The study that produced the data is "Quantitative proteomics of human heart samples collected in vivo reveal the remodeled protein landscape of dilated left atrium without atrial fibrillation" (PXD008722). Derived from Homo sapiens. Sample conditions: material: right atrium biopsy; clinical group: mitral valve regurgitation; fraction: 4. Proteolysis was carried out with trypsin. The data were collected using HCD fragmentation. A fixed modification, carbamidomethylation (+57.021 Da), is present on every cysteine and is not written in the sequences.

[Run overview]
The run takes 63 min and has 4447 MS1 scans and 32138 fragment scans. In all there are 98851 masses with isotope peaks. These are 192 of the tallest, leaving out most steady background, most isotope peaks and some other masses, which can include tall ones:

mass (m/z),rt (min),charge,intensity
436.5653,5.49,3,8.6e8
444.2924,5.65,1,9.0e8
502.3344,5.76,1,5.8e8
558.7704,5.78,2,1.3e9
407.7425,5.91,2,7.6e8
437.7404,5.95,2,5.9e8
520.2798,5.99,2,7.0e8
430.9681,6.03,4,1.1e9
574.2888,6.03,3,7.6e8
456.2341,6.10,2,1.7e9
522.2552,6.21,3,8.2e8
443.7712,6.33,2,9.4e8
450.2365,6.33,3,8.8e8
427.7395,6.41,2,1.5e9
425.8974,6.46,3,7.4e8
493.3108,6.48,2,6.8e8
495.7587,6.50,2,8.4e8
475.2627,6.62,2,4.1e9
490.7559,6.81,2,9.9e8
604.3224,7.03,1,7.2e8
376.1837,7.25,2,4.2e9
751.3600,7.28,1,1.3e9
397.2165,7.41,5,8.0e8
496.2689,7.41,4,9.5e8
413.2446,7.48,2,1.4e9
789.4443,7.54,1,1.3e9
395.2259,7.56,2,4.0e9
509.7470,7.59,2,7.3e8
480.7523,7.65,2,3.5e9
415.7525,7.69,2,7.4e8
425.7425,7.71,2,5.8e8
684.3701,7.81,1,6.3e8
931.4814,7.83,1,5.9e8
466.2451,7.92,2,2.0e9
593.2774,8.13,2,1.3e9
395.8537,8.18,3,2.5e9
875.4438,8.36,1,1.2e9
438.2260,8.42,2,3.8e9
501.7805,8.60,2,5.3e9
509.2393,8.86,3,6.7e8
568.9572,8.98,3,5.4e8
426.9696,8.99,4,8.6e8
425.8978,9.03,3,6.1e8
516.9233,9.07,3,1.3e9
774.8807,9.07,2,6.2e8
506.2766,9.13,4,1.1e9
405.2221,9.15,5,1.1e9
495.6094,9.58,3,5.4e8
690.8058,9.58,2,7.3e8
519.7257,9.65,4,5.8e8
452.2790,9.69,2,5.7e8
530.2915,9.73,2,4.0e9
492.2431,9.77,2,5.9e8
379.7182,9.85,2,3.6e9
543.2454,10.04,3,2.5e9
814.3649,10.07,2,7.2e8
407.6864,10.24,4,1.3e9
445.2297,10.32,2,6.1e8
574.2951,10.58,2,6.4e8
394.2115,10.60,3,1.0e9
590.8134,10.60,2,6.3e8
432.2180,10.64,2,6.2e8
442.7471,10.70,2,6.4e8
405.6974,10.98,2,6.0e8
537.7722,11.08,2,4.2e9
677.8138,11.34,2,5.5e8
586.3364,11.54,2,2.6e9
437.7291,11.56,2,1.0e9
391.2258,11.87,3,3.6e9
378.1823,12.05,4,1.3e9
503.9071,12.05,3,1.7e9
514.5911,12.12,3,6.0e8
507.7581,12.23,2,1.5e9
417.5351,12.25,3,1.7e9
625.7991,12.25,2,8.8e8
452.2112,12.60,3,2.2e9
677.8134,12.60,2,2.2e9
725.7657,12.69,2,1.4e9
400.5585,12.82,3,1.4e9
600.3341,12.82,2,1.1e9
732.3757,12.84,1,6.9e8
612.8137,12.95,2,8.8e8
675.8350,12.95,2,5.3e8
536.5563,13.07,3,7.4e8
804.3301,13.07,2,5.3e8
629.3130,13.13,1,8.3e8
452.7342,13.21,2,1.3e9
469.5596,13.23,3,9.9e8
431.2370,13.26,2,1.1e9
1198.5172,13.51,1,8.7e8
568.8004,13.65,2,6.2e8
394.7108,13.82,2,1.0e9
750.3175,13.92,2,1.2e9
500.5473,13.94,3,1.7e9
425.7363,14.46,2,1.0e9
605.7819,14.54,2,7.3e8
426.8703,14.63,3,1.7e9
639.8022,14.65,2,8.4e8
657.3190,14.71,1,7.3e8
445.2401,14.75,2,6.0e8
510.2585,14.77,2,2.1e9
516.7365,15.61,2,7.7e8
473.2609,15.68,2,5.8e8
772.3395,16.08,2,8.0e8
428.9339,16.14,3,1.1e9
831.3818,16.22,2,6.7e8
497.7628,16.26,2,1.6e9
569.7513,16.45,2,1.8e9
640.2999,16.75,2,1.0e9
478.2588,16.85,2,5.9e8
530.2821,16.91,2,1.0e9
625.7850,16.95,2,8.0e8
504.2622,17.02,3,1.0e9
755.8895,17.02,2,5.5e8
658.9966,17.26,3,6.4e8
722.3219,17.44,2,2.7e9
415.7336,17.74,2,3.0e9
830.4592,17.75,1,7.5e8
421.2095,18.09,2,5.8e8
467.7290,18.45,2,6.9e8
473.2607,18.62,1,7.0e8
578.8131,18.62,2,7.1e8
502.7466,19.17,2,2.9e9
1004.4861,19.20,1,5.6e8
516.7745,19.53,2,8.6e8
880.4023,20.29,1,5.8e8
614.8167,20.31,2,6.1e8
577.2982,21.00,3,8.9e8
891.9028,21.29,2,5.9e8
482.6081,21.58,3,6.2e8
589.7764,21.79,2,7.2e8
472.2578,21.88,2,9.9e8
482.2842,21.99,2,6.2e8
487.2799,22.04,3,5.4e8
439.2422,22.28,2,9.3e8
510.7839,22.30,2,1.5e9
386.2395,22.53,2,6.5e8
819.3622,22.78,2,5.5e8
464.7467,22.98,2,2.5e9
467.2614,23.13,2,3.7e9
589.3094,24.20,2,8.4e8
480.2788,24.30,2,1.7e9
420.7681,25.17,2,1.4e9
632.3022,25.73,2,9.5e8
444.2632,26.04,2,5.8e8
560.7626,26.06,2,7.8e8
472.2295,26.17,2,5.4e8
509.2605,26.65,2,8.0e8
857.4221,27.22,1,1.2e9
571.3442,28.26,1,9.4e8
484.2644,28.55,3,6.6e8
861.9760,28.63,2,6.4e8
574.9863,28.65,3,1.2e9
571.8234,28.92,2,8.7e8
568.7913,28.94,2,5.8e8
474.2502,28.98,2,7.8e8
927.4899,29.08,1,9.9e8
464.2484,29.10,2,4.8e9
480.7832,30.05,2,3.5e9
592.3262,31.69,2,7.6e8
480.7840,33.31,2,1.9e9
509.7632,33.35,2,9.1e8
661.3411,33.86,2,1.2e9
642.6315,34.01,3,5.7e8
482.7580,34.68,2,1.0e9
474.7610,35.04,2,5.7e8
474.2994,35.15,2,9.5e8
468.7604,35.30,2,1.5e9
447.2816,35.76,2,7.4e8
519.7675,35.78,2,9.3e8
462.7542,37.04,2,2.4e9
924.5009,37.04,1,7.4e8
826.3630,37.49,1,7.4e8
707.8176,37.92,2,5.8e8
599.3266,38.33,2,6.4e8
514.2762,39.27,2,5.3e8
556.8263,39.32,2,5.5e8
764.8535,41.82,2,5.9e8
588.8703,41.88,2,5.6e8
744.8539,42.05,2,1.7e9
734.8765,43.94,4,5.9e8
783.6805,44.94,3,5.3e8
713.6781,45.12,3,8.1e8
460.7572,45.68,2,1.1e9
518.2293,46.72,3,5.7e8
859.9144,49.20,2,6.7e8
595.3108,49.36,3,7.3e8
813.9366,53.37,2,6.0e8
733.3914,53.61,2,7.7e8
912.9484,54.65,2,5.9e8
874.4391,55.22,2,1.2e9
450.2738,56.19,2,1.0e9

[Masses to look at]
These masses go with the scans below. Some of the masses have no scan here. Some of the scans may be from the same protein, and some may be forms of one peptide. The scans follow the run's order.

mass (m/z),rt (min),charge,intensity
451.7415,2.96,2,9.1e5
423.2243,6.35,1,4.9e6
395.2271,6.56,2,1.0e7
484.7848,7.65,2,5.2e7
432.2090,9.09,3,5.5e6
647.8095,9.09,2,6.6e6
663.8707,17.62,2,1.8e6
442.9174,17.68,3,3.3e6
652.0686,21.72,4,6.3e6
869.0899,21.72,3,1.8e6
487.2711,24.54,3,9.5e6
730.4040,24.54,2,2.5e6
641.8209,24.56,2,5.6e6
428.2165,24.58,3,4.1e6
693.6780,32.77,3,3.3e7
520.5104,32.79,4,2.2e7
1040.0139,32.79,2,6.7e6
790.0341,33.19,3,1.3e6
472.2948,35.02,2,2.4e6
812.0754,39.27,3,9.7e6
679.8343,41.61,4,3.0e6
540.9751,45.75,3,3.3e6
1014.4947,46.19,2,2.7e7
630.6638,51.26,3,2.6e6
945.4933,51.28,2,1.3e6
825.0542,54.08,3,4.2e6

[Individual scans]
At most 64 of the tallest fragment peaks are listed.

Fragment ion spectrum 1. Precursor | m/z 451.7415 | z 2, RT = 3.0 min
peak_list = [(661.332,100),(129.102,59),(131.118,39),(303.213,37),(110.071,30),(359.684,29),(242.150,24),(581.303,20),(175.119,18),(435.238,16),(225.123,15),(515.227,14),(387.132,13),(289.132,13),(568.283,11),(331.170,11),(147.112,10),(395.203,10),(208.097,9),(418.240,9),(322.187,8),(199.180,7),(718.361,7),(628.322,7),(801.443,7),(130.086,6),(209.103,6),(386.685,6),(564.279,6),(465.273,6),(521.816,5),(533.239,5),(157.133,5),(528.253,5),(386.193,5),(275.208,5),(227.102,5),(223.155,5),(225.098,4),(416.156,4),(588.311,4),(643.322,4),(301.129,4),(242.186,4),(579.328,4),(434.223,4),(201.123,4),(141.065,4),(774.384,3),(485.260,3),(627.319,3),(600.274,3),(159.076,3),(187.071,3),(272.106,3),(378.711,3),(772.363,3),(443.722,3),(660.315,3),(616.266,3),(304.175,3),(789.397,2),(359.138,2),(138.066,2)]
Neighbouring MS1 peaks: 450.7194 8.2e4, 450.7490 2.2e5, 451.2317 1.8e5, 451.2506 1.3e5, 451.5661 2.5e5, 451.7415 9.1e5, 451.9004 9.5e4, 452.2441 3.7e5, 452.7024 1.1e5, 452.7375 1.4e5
Peptide: LQPECKK (prob. 0.99)
Source protein: Golgi apparatus protein 1 (GLG1, Q92896)
Peak identities: 661.332 y5 | 129.102 y1-18 | 242.150 b2 | 435.238 y3 | 225.123 b2-17 | 515.227 int(PECK) | 387.132 int(PEC) | 331.170 y5(2+) | 147.112 y1 | 395.203 y6(2+) | 130.086 y1-17 | 386.685 y6-17(2+) | 564.279 y4 | 386.193 y6-18(2+) | 275.208 y2 | 643.322 y5-18 | 772.363 y6-17 | 789.397 y6

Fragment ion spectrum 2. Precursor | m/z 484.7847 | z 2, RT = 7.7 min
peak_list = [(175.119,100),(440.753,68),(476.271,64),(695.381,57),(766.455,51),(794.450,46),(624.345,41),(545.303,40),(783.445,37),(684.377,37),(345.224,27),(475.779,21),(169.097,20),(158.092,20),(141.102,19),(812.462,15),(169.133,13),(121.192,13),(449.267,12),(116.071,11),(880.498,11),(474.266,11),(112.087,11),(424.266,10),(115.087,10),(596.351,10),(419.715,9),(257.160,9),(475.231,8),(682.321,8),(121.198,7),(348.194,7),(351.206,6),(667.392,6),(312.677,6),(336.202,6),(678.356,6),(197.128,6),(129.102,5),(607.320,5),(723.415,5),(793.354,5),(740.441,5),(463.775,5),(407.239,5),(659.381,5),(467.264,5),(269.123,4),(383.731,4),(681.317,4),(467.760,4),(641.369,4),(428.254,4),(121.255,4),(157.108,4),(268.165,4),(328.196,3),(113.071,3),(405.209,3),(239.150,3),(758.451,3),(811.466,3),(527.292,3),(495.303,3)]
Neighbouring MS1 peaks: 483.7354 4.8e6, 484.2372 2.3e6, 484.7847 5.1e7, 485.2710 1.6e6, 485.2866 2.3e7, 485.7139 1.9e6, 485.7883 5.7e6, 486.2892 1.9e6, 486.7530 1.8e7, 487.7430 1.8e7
Peptide: APVRAEAVR (prob. 0.99)
Source protein: Myosin light chain kinase 3 (MYLK3, Q32MK0)
Peak identities: 175.119 y1 | 440.753 y8-17(2+) | 476.271 precursor-17(2+) | 695.381 b7 | 766.455 a8 | 794.450 b8 | 624.345 b6 | 545.303 y5 | 783.445 y7-17 | 684.377 y6-17 | 345.224 y3 | 475.779 precursor-18(2+) | 169.097 b2 | 158.092 y1-17 | 141.102 a2 | 169.133 int(PV-28) | 449.267 y8(2+) | 880.498 y8-17 | 474.266 y4 | 112.087 imm(R-17) | 424.266 b4 | 596.351 a6 | 257.160 y2-17 | 348.194 b7(2+) | 351.206 y6(2+) | 667.392 a7 | 312.677 b6(2+) | 678.356 b7-17 | 197.128 int(PV) | 607.320 b6-17 | 407.239 b4-17 | 157.108 y1-18 | 268.165 b3 | 328.196 y3-17 | 239.150 b5-18(2+) | 527.292 y5-18 | 495.303 b5

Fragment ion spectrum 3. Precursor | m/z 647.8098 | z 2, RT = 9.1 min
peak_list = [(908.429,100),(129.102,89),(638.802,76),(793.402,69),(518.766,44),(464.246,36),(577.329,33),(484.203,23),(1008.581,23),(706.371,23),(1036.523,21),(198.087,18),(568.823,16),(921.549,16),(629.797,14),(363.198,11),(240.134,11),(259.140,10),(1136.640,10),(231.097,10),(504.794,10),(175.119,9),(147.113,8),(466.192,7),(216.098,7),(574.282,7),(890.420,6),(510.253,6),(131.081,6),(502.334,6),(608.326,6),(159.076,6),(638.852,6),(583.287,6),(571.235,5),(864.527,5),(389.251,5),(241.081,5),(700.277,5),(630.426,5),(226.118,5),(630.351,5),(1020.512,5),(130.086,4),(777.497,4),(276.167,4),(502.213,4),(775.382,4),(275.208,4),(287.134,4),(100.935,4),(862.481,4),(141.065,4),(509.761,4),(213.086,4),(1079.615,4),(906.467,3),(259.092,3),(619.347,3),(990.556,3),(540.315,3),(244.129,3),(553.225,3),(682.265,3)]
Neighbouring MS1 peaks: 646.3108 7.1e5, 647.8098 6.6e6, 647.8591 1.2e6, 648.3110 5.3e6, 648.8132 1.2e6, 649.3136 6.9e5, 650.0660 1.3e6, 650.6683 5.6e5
Peptide: EEKDSEITSTR (prob. 0.99)
Source protein: Sarcolemmal membrane-associated protein (SLMAP, Q14BN4)
Peak identities: 908.429 y8 | 638.802 precursor-18(2+) | 793.402 y7 | 518.766 y9(2+) | 464.246 y4 | 577.329 y5 | 484.203 b4-18 | 706.371 y6 | 1036.523 y9 | 363.198 y3 | 259.140 y2-17 | 231.097 a2 | 175.119 y1 | 574.282 y10-18(2+) | 890.420 y8-18 | 510.253 y9-17(2+) | 583.287 y10(2+) | 571.235 b5-18 | 241.081 b2-18 | 700.277 b6-18 | 276.167 y2 | 502.213 b4 | 509.761 y9-18(2+) | 259.092 b2 | 244.129 int(KD)

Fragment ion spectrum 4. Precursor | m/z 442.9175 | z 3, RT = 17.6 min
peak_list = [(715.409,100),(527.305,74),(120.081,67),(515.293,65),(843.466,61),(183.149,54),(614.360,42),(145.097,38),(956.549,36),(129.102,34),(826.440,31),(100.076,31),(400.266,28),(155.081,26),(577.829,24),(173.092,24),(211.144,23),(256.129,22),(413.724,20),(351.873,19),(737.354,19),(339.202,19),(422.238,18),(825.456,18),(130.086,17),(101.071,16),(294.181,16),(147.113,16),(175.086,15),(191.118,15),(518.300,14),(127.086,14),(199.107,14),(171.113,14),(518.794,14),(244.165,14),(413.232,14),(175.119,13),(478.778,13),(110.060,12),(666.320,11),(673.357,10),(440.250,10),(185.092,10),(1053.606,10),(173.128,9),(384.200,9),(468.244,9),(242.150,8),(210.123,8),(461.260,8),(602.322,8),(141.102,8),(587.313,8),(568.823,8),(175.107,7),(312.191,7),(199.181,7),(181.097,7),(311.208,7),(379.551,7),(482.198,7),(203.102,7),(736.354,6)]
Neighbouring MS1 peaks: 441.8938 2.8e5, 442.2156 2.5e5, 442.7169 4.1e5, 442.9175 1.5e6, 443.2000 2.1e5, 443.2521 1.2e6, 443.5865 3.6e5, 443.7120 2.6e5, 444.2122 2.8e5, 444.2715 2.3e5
Peptide: ATTPLQTVDRPK (prob. 0.99)
Source protein: Isoform 7 of Sorbin and SH3 domain-containing protein 2 (SORBS2, O94875-7) (or a close relative)
Peak identities: 715.409 y6 | 527.305 y9(2+) | 515.293 y4 | 843.466 y7 | 183.149 int(PL-28) | 614.360 y5 | 145.097 a2 | 956.549 y8 | 129.102 y1-18 | 826.440 y7-17 | 400.266 y3 | 155.081 b2-18 | 577.829 y10(2+) | 173.092 b2 | 211.144 int(PL) | 256.129 b3-18 | 413.724 y7-17(2+) | 351.873 y9(3+) | 339.202 int(PLQ) | 422.238 y7(2+) | 825.456 y7-18 | 130.086 y1-17 | 101.071 imm(Q) | 294.181 int(TPL-18) | 147.113 y1 | 518.300 y9-18(2+) | 199.107 int(TP) | 171.113 int(TP-28) | 518.794 y9-17(2+) | 244.165 y2 | 413.232 y7-18(2+) | 478.778 y8(2+) | 440.250 int(TPLQ) | 185.092 int(TT-18) | 1053.606 y9 | 242.150 int(LQ) | 568.823 y10-18(2+) | 175.107 int(TT-28) | 312.191 int(TPL) | 181.097 int(TP-18) | 203.102 int(TT)

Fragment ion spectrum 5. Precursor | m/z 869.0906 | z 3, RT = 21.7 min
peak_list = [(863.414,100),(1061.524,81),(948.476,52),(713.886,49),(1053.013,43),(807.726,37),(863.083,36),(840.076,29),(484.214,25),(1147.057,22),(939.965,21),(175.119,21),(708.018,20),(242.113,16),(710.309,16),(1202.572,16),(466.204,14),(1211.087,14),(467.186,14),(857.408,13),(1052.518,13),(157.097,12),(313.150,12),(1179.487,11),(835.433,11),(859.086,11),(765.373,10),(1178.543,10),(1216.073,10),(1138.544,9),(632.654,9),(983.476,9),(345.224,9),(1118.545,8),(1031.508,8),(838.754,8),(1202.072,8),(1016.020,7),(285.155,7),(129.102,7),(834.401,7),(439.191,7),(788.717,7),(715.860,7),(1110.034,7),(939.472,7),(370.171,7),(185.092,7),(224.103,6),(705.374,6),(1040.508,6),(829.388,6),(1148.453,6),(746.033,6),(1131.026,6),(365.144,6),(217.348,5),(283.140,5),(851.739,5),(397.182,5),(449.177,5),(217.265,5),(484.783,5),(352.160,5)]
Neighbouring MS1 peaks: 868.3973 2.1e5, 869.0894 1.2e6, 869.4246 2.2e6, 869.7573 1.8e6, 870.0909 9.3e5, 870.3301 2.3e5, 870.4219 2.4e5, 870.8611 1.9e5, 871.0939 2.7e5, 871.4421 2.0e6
Relative to scan 2, this peptide measures about 1636.70 Da heavier. Shared peaks include scan 2's y1 and y3. Moved by the same mass, divided by the ion's charge: scan 2's b6(2+) to 1131.026 (b22(2+) here).
Peptide: SPGAGNPEPEQDCAARAPVRAEAVR (prob. 0.90)
Source protein: Myosin light chain kinase 3 (MYLK3, Q32MK0)
Peak identities: 863.414 precursor-17(3+) | 1061.524 y19(2+) | 948.476 y17(2+) | 713.886 y13(2+) | 1053.013 y19-17(2+) | 807.726 y23(3+) | 863.083 precursor-18(3+) | 840.076 y24(3+) | 484.214 b6 | 1147.057 y21(2+) | 939.965 y17-17(2+) | 175.119 y1 | 242.113 b3 | 710.309 b8 | 1202.572 y23-17(2+) | 466.204 b6-18 | 1211.087 y23(2+) | 467.186 b6-17 | 1052.518 y19-18(2+) | 157.097 a2 | 313.150 b4 | 1179.487 b12 | 835.433 y15(2+) | 1216.073 b24(2+) | 1138.544 y21-17(2+) | 345.224 y3 | 1118.545 y20(2+) | 1202.072 y23-18(2+) | 285.155 a4 | 788.717 y22(3+) | 1110.034 y20-17(2+) | 939.472 y17-18(2+) | 370.171 b5 | 185.092 b2 | 224.103 b3-18 | 705.374 y13-17(2+) | 1131.026 b22(2+) | 283.140 int(PGAG) | 397.182 int(PGAGN) | 484.783 y9(2+) | 352.160 b5-18

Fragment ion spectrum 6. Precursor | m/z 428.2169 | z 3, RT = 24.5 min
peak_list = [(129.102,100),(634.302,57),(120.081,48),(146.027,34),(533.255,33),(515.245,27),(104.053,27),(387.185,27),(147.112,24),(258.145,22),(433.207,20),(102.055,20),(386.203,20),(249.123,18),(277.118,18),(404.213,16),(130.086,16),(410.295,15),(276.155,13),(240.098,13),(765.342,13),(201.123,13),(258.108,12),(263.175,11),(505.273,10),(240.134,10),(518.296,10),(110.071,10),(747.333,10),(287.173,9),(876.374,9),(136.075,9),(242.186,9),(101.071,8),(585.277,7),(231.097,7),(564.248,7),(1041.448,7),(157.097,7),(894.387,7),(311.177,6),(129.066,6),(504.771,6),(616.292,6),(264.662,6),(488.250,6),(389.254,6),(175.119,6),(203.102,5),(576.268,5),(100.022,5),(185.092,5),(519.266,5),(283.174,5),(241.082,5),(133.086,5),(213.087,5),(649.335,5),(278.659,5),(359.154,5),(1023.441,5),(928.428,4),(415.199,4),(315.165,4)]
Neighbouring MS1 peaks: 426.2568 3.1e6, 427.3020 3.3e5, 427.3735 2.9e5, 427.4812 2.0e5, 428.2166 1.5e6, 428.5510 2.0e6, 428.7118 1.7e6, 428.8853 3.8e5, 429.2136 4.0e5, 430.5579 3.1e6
Peptide: LKFEMTEQEK (prob. 0.99)
Source protein: Sarcolemmal membrane-associated protein (SLMAP, Q14BN4)
Peak identities: 129.102 y1-18 | 634.302 y5 | 120.081 imm(F) | 533.255 y4 | 515.245 y4-18 | 104.053 imm(M) | 387.185 y3-17 | 147.112 y1 | 258.145 y2-18 | 102.055 imm(E) | 386.203 y3-18 | 249.123 int(FE-28) | 277.118 int(FE) | 404.213 y3 | 130.086 y1-17 | 276.155 y2 | 240.098 int(EQ-18) | 765.342 y6 | 258.108 int(EQ) | 518.296 b4 | 747.333 y6-18 | 876.374 y7-18 | 242.186 b2 | 101.071 imm(Q) | 585.277 y9(2+) | 231.097 int(TE) | 1041.448 y8 | 894.387 y7 | 616.292 y5-18 | 389.254 b3 | 203.102 int(TE-28) | 576.268 y9-18(2+) | 213.087 int(TE-18) | 649.335 b5 | 359.154 int(TEQ) | 1023.441 y8-18

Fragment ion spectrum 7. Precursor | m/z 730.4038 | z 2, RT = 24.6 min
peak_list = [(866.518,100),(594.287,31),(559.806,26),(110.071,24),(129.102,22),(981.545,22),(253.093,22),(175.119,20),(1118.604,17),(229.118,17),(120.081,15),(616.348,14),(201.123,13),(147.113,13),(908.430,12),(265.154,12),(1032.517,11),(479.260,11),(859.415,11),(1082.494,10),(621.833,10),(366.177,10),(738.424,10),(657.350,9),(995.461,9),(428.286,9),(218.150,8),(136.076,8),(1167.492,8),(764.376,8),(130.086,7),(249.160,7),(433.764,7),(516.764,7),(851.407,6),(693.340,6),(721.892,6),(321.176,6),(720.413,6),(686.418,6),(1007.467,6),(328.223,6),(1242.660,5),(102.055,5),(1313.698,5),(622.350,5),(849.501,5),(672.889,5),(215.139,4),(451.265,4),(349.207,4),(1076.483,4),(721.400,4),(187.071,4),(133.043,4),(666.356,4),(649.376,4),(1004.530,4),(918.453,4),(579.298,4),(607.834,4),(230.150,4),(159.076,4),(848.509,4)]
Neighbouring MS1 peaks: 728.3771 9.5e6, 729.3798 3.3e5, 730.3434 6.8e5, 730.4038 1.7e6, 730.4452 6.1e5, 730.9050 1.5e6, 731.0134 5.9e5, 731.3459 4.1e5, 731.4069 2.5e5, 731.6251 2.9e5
Peptide: DIIHDPGRGAPLAK (prob. 0.99)
Source protein: Large ribosomal subunit protein uL2 (RPL8, P62917)
Peak identities: 866.518 y9 | 594.287 b5 | 559.806 y11(2+) | 110.071 imm(H) | 129.102 y1-18 | 981.545 y10 | 253.093 int(HD) | 1118.604 y11 | 229.118 b2 | 616.348 y12(2+) | 201.123 a2 | 147.113 y1 | 1032.517 b10 | 479.260 b4 | 621.833 b12(2+) | 366.177 int(IHD) | 657.350 b13(2+) | 428.286 y4 | 218.150 y2 | 130.086 y1-17 | 433.764 y9(2+) | 516.764 b10(2+) | 721.892 precursor-17(2+) | 1242.660 b12 | 1313.698 b13 | 672.889 y13(2+) | 451.265 a4 | 721.400 precursor-18(2+) | 1004.530 a10 | 607.834 y12-17(2+)

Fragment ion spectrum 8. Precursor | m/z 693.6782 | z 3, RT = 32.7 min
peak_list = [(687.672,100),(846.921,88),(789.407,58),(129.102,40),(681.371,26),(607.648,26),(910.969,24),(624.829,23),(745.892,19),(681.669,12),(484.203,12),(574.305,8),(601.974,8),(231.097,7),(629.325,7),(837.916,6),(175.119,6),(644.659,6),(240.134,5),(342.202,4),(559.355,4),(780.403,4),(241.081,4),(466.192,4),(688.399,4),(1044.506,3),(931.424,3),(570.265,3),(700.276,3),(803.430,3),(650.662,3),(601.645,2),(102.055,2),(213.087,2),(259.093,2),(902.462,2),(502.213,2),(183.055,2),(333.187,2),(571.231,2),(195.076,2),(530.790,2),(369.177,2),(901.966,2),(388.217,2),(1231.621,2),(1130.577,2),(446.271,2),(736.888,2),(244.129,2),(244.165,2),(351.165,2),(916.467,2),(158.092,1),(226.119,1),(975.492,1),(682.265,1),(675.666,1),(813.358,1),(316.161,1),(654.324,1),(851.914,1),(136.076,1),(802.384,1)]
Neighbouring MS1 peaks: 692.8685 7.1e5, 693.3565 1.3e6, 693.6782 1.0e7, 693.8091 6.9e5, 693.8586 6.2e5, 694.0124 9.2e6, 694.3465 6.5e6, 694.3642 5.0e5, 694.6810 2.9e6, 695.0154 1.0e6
Relative to scan 3, this peptide measures about 784.41 Da heavier. Recurring here: scan 3's b2, b4 and y1. Moved by the same mass, divided by the ion's charge: that scan's y9(2+) to 910.969 (y16(2+) here), y10(2+) to 975.492 (y17(2+) here).
Peptide: EEKDSEITSTRDELLSAR (prob. 0.99)
Source protein: Sarcolemmal membrane-associated protein (SLMAP, Q14BN4)
Peak identities: 687.672 precursor-18(3+) | 846.921 y15(2+) | 789.407 y14(2+) | 681.371 y12(2+) | 607.648 y16(3+) | 910.969 y16(2+) | 624.829 y11(2+) | 745.892 y13(2+) | 484.203 b4-18 | 574.305 y10(2+) | 231.097 a2 | 837.916 y15-18(2+) | 175.119 y1 | 559.355 y5 | 780.403 y14-18(2+) | 241.081 b2-18 | 688.399 y6 | 700.276 b6-18 | 803.430 y7 | 650.662 y17(3+) | 102.055 a1 | 259.093 b2 | 902.462 y16-17(2+) | 502.213 b4 | 333.187 y3 | 571.231 b5-18 | 530.790 y9(2+) | 369.177 b3-18 | 901.966 y16-18(2+) | 1231.621 y11-17 | 1130.577 y10-17 | 446.271 y4 | 736.888 y13-18(2+) | 244.129 int(KD) | 158.092 y1-17 | 975.492 y17(2+) | 813.358 b7-18 | 316.161 y3-17

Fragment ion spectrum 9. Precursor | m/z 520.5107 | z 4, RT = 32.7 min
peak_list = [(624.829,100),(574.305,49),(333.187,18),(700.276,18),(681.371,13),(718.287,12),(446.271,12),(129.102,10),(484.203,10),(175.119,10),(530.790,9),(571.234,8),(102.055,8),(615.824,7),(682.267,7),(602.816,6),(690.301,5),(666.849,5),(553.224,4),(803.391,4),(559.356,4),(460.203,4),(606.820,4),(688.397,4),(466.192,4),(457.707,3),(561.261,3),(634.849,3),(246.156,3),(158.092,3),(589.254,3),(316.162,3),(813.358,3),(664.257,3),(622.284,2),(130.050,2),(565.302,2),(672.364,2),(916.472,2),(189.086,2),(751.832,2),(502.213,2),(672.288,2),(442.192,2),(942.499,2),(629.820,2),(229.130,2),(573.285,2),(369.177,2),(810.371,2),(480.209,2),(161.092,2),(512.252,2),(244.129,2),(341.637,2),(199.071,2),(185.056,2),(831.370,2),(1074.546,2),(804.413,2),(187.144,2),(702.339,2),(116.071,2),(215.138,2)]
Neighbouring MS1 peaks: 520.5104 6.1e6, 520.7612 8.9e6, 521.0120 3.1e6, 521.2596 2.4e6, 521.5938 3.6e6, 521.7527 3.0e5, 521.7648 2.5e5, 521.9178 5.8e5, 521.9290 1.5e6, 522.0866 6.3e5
The same neutral mass as scan 8, at another charge and at about the same time. Recurring here: that scan's y3, y4, y5, y6, y9(2+), y10(2+), y11(2+) and y12(2+).
Peptide: EEKDSEITSTRDELLSAR (prob. 0.99)
Source protein: Sarcolemmal membrane-associated protein (SLMAP, Q14BN4)
Peak identities: 624.829 y11(2+) | 574.305 y10(2+) | 333.187 y3 | 700.276 b6-18 | 681.371 y12(2+) | 718.287 b6 | 446.271 y4 | 484.203 b4-18 | 175.119 y1 | 530.790 y9(2+) | 571.234 b5-18 | 102.055 a1 | 615.824 y11-18(2+) | 559.356 y5 | 460.203 int(EKDS) | 688.397 y6 | 457.707 b8-18(2+) | 246.156 y2 | 158.092 y1-17 | 316.162 y3-17 | 813.358 b7-18 | 565.302 y10-18(2+) | 672.364 y12-18(2+) | 189.086 int(TS) | 751.832 b13-18(2+) | 502.213 b4 | 942.499 y8-17 | 229.130 y2-17 | 369.177 b3-18 | 161.092 int(TS-28) | 244.129 int(KD) | 831.370 b7 | 187.144 int(IT-28) | 215.138 int(IT)

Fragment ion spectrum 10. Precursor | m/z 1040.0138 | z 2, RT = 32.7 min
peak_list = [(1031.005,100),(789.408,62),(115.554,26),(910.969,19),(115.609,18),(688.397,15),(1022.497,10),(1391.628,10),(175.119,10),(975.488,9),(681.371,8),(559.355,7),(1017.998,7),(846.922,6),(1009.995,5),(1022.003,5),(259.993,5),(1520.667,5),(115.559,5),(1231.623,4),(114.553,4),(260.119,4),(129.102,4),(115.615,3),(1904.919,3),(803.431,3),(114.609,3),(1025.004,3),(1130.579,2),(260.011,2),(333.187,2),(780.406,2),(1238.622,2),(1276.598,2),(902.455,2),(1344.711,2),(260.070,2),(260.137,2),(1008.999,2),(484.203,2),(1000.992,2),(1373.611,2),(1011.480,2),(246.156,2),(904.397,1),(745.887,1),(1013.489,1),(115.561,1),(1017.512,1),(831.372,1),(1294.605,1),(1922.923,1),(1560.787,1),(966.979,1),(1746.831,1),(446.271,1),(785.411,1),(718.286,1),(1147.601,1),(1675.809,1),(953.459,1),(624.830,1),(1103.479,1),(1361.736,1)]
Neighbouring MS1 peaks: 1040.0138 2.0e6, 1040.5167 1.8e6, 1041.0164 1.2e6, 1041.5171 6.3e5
The same neutral mass as scan 8, in a different charge state and at about the same time. Recurring here: that scan's y7, y11(2+), y12(2+), y13(2+), y14(2+), y15(2+), y16(2+) and y17(2+).
Peptide: EEKDSEITSTRDELLSAR (prob. 0.99)
Source protein: Sarcolemmal membrane-associated protein (SLMAP, Q14BN4)
Peak identities: 1031.005 precursor-18(2+) | 789.408 y14(2+) | 910.969 y16(2+) | 688.397 y6 | 1391.628 b12 | 175.119 y1 | 975.488 y17(2+) | 681.371 y12(2+) | 559.355 y5 | 846.922 y15(2+) | 1520.667 b13 | 1231.623 y11-17 | 1904.919 b17 | 803.431 y7 | 1130.579 y10-17 | 333.187 y3 | 780.406 y14-18(2+) | 1276.598 b11 | 902.455 y16-17(2+) | 1344.711 y12-17 | 484.203 b4-18 | 1373.611 b12-18 | 246.156 y2 | 745.887 y13(2+) | 831.372 b7 | 1560.787 y14-17 | 966.979 y17-17(2+) | 1746.831 b15 | 446.271 y4 | 785.411 y7-18 | 718.286 b6 | 1147.601 y10 | 1675.809 y15-17 | 624.830 y11(2+) | 1103.479 b10-17 | 1361.736 y12

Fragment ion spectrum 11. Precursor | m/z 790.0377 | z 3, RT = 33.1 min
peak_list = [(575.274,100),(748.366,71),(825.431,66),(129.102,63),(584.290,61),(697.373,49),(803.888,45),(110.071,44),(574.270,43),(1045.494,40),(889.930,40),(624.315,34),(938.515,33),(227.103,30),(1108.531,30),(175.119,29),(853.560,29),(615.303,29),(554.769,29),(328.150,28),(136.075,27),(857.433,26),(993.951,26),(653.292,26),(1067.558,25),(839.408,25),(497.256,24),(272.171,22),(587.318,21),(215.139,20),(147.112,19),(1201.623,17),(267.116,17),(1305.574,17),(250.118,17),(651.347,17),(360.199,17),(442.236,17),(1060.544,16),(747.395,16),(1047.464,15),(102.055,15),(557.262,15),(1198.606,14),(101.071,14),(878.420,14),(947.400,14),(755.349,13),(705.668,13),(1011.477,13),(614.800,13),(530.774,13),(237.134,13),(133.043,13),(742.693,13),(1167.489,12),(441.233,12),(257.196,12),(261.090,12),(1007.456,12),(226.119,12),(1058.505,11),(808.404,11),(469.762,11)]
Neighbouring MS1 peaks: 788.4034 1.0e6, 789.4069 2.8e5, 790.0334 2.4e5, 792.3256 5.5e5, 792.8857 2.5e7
Peptide: no reliable match

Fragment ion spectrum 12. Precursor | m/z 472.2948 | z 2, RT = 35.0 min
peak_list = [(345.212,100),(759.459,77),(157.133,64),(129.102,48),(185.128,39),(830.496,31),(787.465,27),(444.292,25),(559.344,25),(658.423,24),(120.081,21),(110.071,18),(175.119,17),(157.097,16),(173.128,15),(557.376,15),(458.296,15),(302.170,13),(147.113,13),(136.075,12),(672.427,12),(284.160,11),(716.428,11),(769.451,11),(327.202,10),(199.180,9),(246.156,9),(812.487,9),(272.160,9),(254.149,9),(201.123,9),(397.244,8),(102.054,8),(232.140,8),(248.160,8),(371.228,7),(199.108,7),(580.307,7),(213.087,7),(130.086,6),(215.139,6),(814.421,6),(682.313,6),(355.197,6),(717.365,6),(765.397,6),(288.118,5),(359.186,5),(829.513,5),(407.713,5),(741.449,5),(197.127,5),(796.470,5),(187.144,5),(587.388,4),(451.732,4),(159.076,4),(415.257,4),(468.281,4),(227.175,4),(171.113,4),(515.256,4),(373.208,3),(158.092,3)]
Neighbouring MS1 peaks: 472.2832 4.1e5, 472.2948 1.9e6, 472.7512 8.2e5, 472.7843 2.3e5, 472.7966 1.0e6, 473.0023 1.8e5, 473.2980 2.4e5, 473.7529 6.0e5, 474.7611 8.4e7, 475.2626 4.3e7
Peptide: LASLTLPTK (prob. 0.99)
Source protein: Leucine-rich repeat-containing protein 14B (LRRC14B, A6NHZ5)
Peak identities: 345.212 y3 | 759.459 y7 | 157.133 a2 | 129.102 y1-18 | 185.128 b2 | 830.496 y8 | 559.344 y5 | 173.128 int(SL-28) | 458.296 y4 | 302.170 int(SLT) | 147.113 y1 | 672.427 y6 | 284.160 int(SLT-18) | 327.202 y3-18 | 812.487 y8-18 | 272.160 b3 | 254.149 b3-18 | 201.123 int(SL) | 248.160 y2 | 371.228 y7-18(2+) | 199.108 int(PT) | 130.086 y1-17 | 215.139 int(LT) | 741.449 y7-18 | 197.127 int(LT-18) | 187.144 int(LT-28) | 159.076 int(AS) | 415.257 int(SLTL) | 468.281 b5-18 | 171.113 int(PT-28) | 373.208 int(ASLT)

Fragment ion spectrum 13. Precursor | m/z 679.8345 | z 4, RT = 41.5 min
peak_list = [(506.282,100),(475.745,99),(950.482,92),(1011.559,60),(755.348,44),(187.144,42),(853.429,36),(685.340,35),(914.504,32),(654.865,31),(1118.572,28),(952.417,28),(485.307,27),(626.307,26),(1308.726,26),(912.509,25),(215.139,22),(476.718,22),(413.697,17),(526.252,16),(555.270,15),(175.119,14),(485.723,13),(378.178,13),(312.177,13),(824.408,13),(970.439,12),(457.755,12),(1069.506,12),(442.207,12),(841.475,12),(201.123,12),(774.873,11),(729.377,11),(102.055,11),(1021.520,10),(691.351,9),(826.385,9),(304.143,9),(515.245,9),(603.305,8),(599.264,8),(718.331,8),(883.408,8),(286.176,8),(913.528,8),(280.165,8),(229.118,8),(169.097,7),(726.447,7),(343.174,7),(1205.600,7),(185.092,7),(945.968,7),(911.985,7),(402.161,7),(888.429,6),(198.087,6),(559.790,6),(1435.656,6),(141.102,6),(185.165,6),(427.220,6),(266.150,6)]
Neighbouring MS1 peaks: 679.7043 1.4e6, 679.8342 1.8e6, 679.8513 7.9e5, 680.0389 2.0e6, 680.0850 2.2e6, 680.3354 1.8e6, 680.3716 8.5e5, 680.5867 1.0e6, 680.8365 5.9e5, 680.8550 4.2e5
Peptide: RM[Oxidation]PPGAEAGSVVLDDSPAPPAPFEHR (prob. 0.99)
Source protein: Myosin light chain kinase 3 (MYLK3, Q32MK0)
Peak identities: 475.745 y8(2+) | 950.482 y8 | 755.348 b7 | 853.429 y7 | 685.340 y5 | 1118.572 y10 | 626.307 b6 | 476.718 b10-18(2+) | 413.697 b8(2+) | 526.252 b11-18(2+) | 555.270 b5 | 175.119 y1 | 485.723 b10(2+) | 378.178 b7(2+) | 312.177 y2 | 824.408 y15(2+) | 970.439 b10 | 1069.506 b11 | 442.207 b9(2+) | 774.873 y14(2+) | 102.055 imm(E) | 1021.520 y9 | 691.351 b7-64 | 826.385 b8 | 304.143 b2 | 603.305 y11(2+) | 718.331 y13(2+) | 883.408 b9 | 229.118 y5(3+) | 169.097 int(PA) | 343.174 y5(2+) | 1205.600 y11 | 185.092 int(SP) | 945.968 y18(2+) | 559.790 y10(2+) | 1435.656 y13 | 141.102 int(PA-28) | 427.220 y7(2+) | 266.150 int(PAP)
Looks chimeric with: TLASENIPSLPPGGELASKR (3+, m/z 679.70): 215.139 b2 | 286.176 b3 | 729.377 b7 | 914.504 y9 | 1011.559 y10 | 1308.726 y13

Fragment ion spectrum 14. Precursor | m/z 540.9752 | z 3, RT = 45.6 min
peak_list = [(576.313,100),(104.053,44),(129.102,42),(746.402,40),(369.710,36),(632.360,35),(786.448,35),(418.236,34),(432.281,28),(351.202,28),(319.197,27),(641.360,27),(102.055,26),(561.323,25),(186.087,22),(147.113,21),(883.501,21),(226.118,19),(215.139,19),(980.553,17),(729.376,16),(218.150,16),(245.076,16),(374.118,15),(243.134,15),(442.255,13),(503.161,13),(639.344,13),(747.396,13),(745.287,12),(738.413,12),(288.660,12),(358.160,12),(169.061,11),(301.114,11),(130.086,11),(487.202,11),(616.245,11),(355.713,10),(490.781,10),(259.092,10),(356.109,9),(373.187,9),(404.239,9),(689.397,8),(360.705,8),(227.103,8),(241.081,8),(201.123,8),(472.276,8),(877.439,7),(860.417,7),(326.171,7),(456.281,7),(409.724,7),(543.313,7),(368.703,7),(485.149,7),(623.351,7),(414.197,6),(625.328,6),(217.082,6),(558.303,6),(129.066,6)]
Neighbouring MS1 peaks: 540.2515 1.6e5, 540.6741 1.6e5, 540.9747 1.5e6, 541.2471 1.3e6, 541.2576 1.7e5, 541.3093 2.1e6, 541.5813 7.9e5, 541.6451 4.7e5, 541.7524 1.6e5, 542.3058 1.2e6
Peptide: GQDIKVPPPLPQFGK (prob. 0.99)
Source protein: Creatine kinase S-type, mitochondrial (CKMT2, P17540)
Peak identities: 576.313 y5 | 129.102 y1-18 | 369.710 b7(2+) | 786.448 y7 | 418.236 b8(2+) | 351.202 y3 | 641.360 b6 | 186.087 b2 | 147.113 y1 | 883.501 y8 | 226.118 int(PQ) | 980.553 y9 | 442.255 y8(2+) | 738.413 b7 | 288.660 y5(2+) | 169.061 b2-17 | 301.114 b3 | 130.086 y1-17 | 490.781 y9(2+) | 373.187 int(PQF) | 689.397 y6 | 360.705 b7-18(2+) | 456.281 int(DIKV) | 409.724 b8-17(2+) | 623.351 b6-18 | 414.197 b4
Looks chimeric with: LEDEEEMNAELTAK (3+, m/z 541.25): 218.150 y2 | 243.134 b2 | 319.197 y3 | 358.160 b3 | 432.281 y4 | 487.202 b4 | 561.323 y5 | 616.245 b5 | 632.360 y6 | 745.287 b6 | 746.402 y7 | 877.439 y8

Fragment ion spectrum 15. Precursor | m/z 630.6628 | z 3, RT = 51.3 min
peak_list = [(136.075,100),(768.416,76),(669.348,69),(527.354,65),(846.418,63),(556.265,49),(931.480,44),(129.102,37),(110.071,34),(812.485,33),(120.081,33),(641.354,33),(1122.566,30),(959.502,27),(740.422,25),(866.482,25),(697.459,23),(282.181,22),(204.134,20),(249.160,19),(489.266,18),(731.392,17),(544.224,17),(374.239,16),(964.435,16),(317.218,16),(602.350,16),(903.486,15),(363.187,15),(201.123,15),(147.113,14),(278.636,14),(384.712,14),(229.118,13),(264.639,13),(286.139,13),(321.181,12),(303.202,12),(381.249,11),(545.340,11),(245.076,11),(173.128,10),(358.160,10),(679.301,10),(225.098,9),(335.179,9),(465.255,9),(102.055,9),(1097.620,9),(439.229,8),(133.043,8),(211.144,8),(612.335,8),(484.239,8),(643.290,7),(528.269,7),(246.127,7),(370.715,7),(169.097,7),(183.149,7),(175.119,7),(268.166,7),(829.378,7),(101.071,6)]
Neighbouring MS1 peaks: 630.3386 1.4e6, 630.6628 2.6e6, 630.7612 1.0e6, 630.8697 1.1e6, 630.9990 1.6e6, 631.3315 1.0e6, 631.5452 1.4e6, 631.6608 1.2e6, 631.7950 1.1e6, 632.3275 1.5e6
Peptide: ARAPCIVYIDEIDAVGK (prob. 0.99)
Source protein: Mitochondrial inner membrane m-AAA protease component paraplegin (SPG7, Q9UQ90)
Peak identities: 136.075 imm(Y) | 768.416 b7 | 669.348 b6 | 846.418 y8 | 556.265 b5 | 931.480 b8 | 129.102 y1-18 | 641.354 a6 | 1122.566 y10 | 959.502 y9 | 740.422 a7 | 204.134 y2 | 489.266 y5 | 731.392 y7 | 374.239 y4 | 602.350 y6 | 903.486 a8 | 201.123 int(ID-28) | 147.113 y1 | 278.636 b5(2+) | 384.712 b7(2+) | 229.118 int(ID) | 286.139 int(DAV) | 303.202 y3 | 245.076 int(DE) | 358.160 int(IDE) | 335.179 b6(2+) | 102.055 imm(E) | 133.043 imm(C(cam)) | 528.269 a5 | 169.097 int(AP)

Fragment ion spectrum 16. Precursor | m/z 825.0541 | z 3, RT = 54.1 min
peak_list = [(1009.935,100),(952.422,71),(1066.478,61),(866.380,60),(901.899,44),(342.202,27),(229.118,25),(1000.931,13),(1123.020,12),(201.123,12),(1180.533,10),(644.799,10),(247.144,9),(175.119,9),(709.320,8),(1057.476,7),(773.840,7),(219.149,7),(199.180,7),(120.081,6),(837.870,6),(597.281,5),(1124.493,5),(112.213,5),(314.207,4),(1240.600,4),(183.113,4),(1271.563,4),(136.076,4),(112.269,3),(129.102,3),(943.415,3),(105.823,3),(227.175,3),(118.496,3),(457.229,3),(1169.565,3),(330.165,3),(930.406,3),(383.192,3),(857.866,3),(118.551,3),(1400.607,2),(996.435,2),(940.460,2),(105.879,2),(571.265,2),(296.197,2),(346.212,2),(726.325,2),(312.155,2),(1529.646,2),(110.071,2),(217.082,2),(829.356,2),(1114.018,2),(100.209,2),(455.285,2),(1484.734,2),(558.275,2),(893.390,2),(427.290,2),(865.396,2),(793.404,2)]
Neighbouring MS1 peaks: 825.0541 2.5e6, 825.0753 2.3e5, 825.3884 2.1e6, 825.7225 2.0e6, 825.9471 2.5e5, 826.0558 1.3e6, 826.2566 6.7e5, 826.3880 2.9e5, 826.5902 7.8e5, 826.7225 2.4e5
Peptide: LDILDTAGQEEFGAMREQYMR (prob. 0.99)
Source protein: Ras-related protein R-Ras (RRAS, P10301) (or a close relative)
Peak identities: 1009.935 y17(2+) | 952.422 y16(2+) | 1066.478 y18(2+) | 866.380 y14(2+) | 901.899 y15(2+) | 342.202 b3 | 229.118 b2 | 1000.931 y17-18(2+) | 1123.020 y19(2+) | 201.123 a2 | 1180.533 y20(2+) | 644.799 y10(2+) | 175.119 y1 | 709.320 y11(2+) | 1057.476 y18-18(2+) | 773.840 y12(2+) | 199.180 int(IL-28) | 120.081 imm(F) | 837.870 y13(2+) | 597.281 y4 | 1124.493 y9-17 | 314.207 a3 | 1271.563 y10-17 | 136.076 imm(Y) | 943.415 y16-18(2+) | 227.175 int(IL) | 457.229 int(DILD) | 330.165 int(LDT) | 857.866 y14-17(2+) | 1400.607 y11-17 | 996.435 y7-17 | 571.265 y9(2+) | 726.325 y5 | 312.155 int(LDT-18) | 1529.646 y12-17 | 217.082 int(DT) | 829.356 y13-17(2+) | 1114.018 y19-18(2+) | 455.285 b4 | 893.390 y15-17(2+) | 427.290 a4 | 865.396 y6-17

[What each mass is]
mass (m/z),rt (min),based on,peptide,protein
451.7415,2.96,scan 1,LQPECKK,GLG1
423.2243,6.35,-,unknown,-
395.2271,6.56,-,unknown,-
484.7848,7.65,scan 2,APVRAEAVR,MYLK3
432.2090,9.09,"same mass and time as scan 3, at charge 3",EEKDSEITSTR,SLMAP
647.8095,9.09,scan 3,EEKDSEITSTR,SLMAP
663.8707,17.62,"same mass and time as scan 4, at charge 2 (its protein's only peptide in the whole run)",ATTPLQTVDRPK,SORBS2 (or a close relative) (rests on one peptide)
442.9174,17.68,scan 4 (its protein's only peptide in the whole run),ATTPLQTVDRPK,SORBS2 (or a close relative) (rests on one peptide)
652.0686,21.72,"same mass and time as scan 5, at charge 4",SPGAGNPEPEQDCAARAPVRAEAVR,MYLK3
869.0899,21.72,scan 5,SPGAGNPEPEQDCAARAPVRAEAVR,MYLK3
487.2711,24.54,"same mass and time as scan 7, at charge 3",DIIHDPGRGAPLAK,RPL8
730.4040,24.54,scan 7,DIIHDPGRGAPLAK,RPL8
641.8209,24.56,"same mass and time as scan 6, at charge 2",LKFEMTEQEK,SLMAP
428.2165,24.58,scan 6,LKFEMTEQEK,SLMAP
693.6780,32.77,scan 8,EEKDSEITSTRDELLSAR,SLMAP
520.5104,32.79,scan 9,EEKDSEITSTRDELLSAR,SLMAP
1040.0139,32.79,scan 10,EEKDSEITSTRDELLSAR,SLMAP
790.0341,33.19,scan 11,unknown,-
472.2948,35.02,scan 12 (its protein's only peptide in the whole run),LASLTLPTK,LRRC14B (rests on one peptide)
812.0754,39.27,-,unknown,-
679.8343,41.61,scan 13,RM[Oxidation]PPGAEAGSVVLDDSPAPPAPFEHR,MYLK3
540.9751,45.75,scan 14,GQDIKVPPPLPQFGK,CKMT2
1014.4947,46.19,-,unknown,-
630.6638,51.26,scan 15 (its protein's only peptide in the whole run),ARAPCIVYIDEIDAVGK,SPG7 (rests on one peptide)
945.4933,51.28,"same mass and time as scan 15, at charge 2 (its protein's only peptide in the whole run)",ARAPCIVYIDEIDAVGK,SPG7 (rests on one peptide)
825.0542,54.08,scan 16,LDILDTAGQEEFGAMREQYMR,RRAS (or a close relative)

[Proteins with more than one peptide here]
- Scans 2, 5 and 13: 3 peptides of Myosin light chain kinase 3 (MYLK3, Q32MK0). These scans cover residues 450-500 of its 819 residues.
- Scans 3, 6, 8, 9 and 10: 3 peptides of Sarcolemmal membrane-associated protein (SLMAP, Q14BN4). These scans cover residues 564-581 and 766-775 of its 828 residues.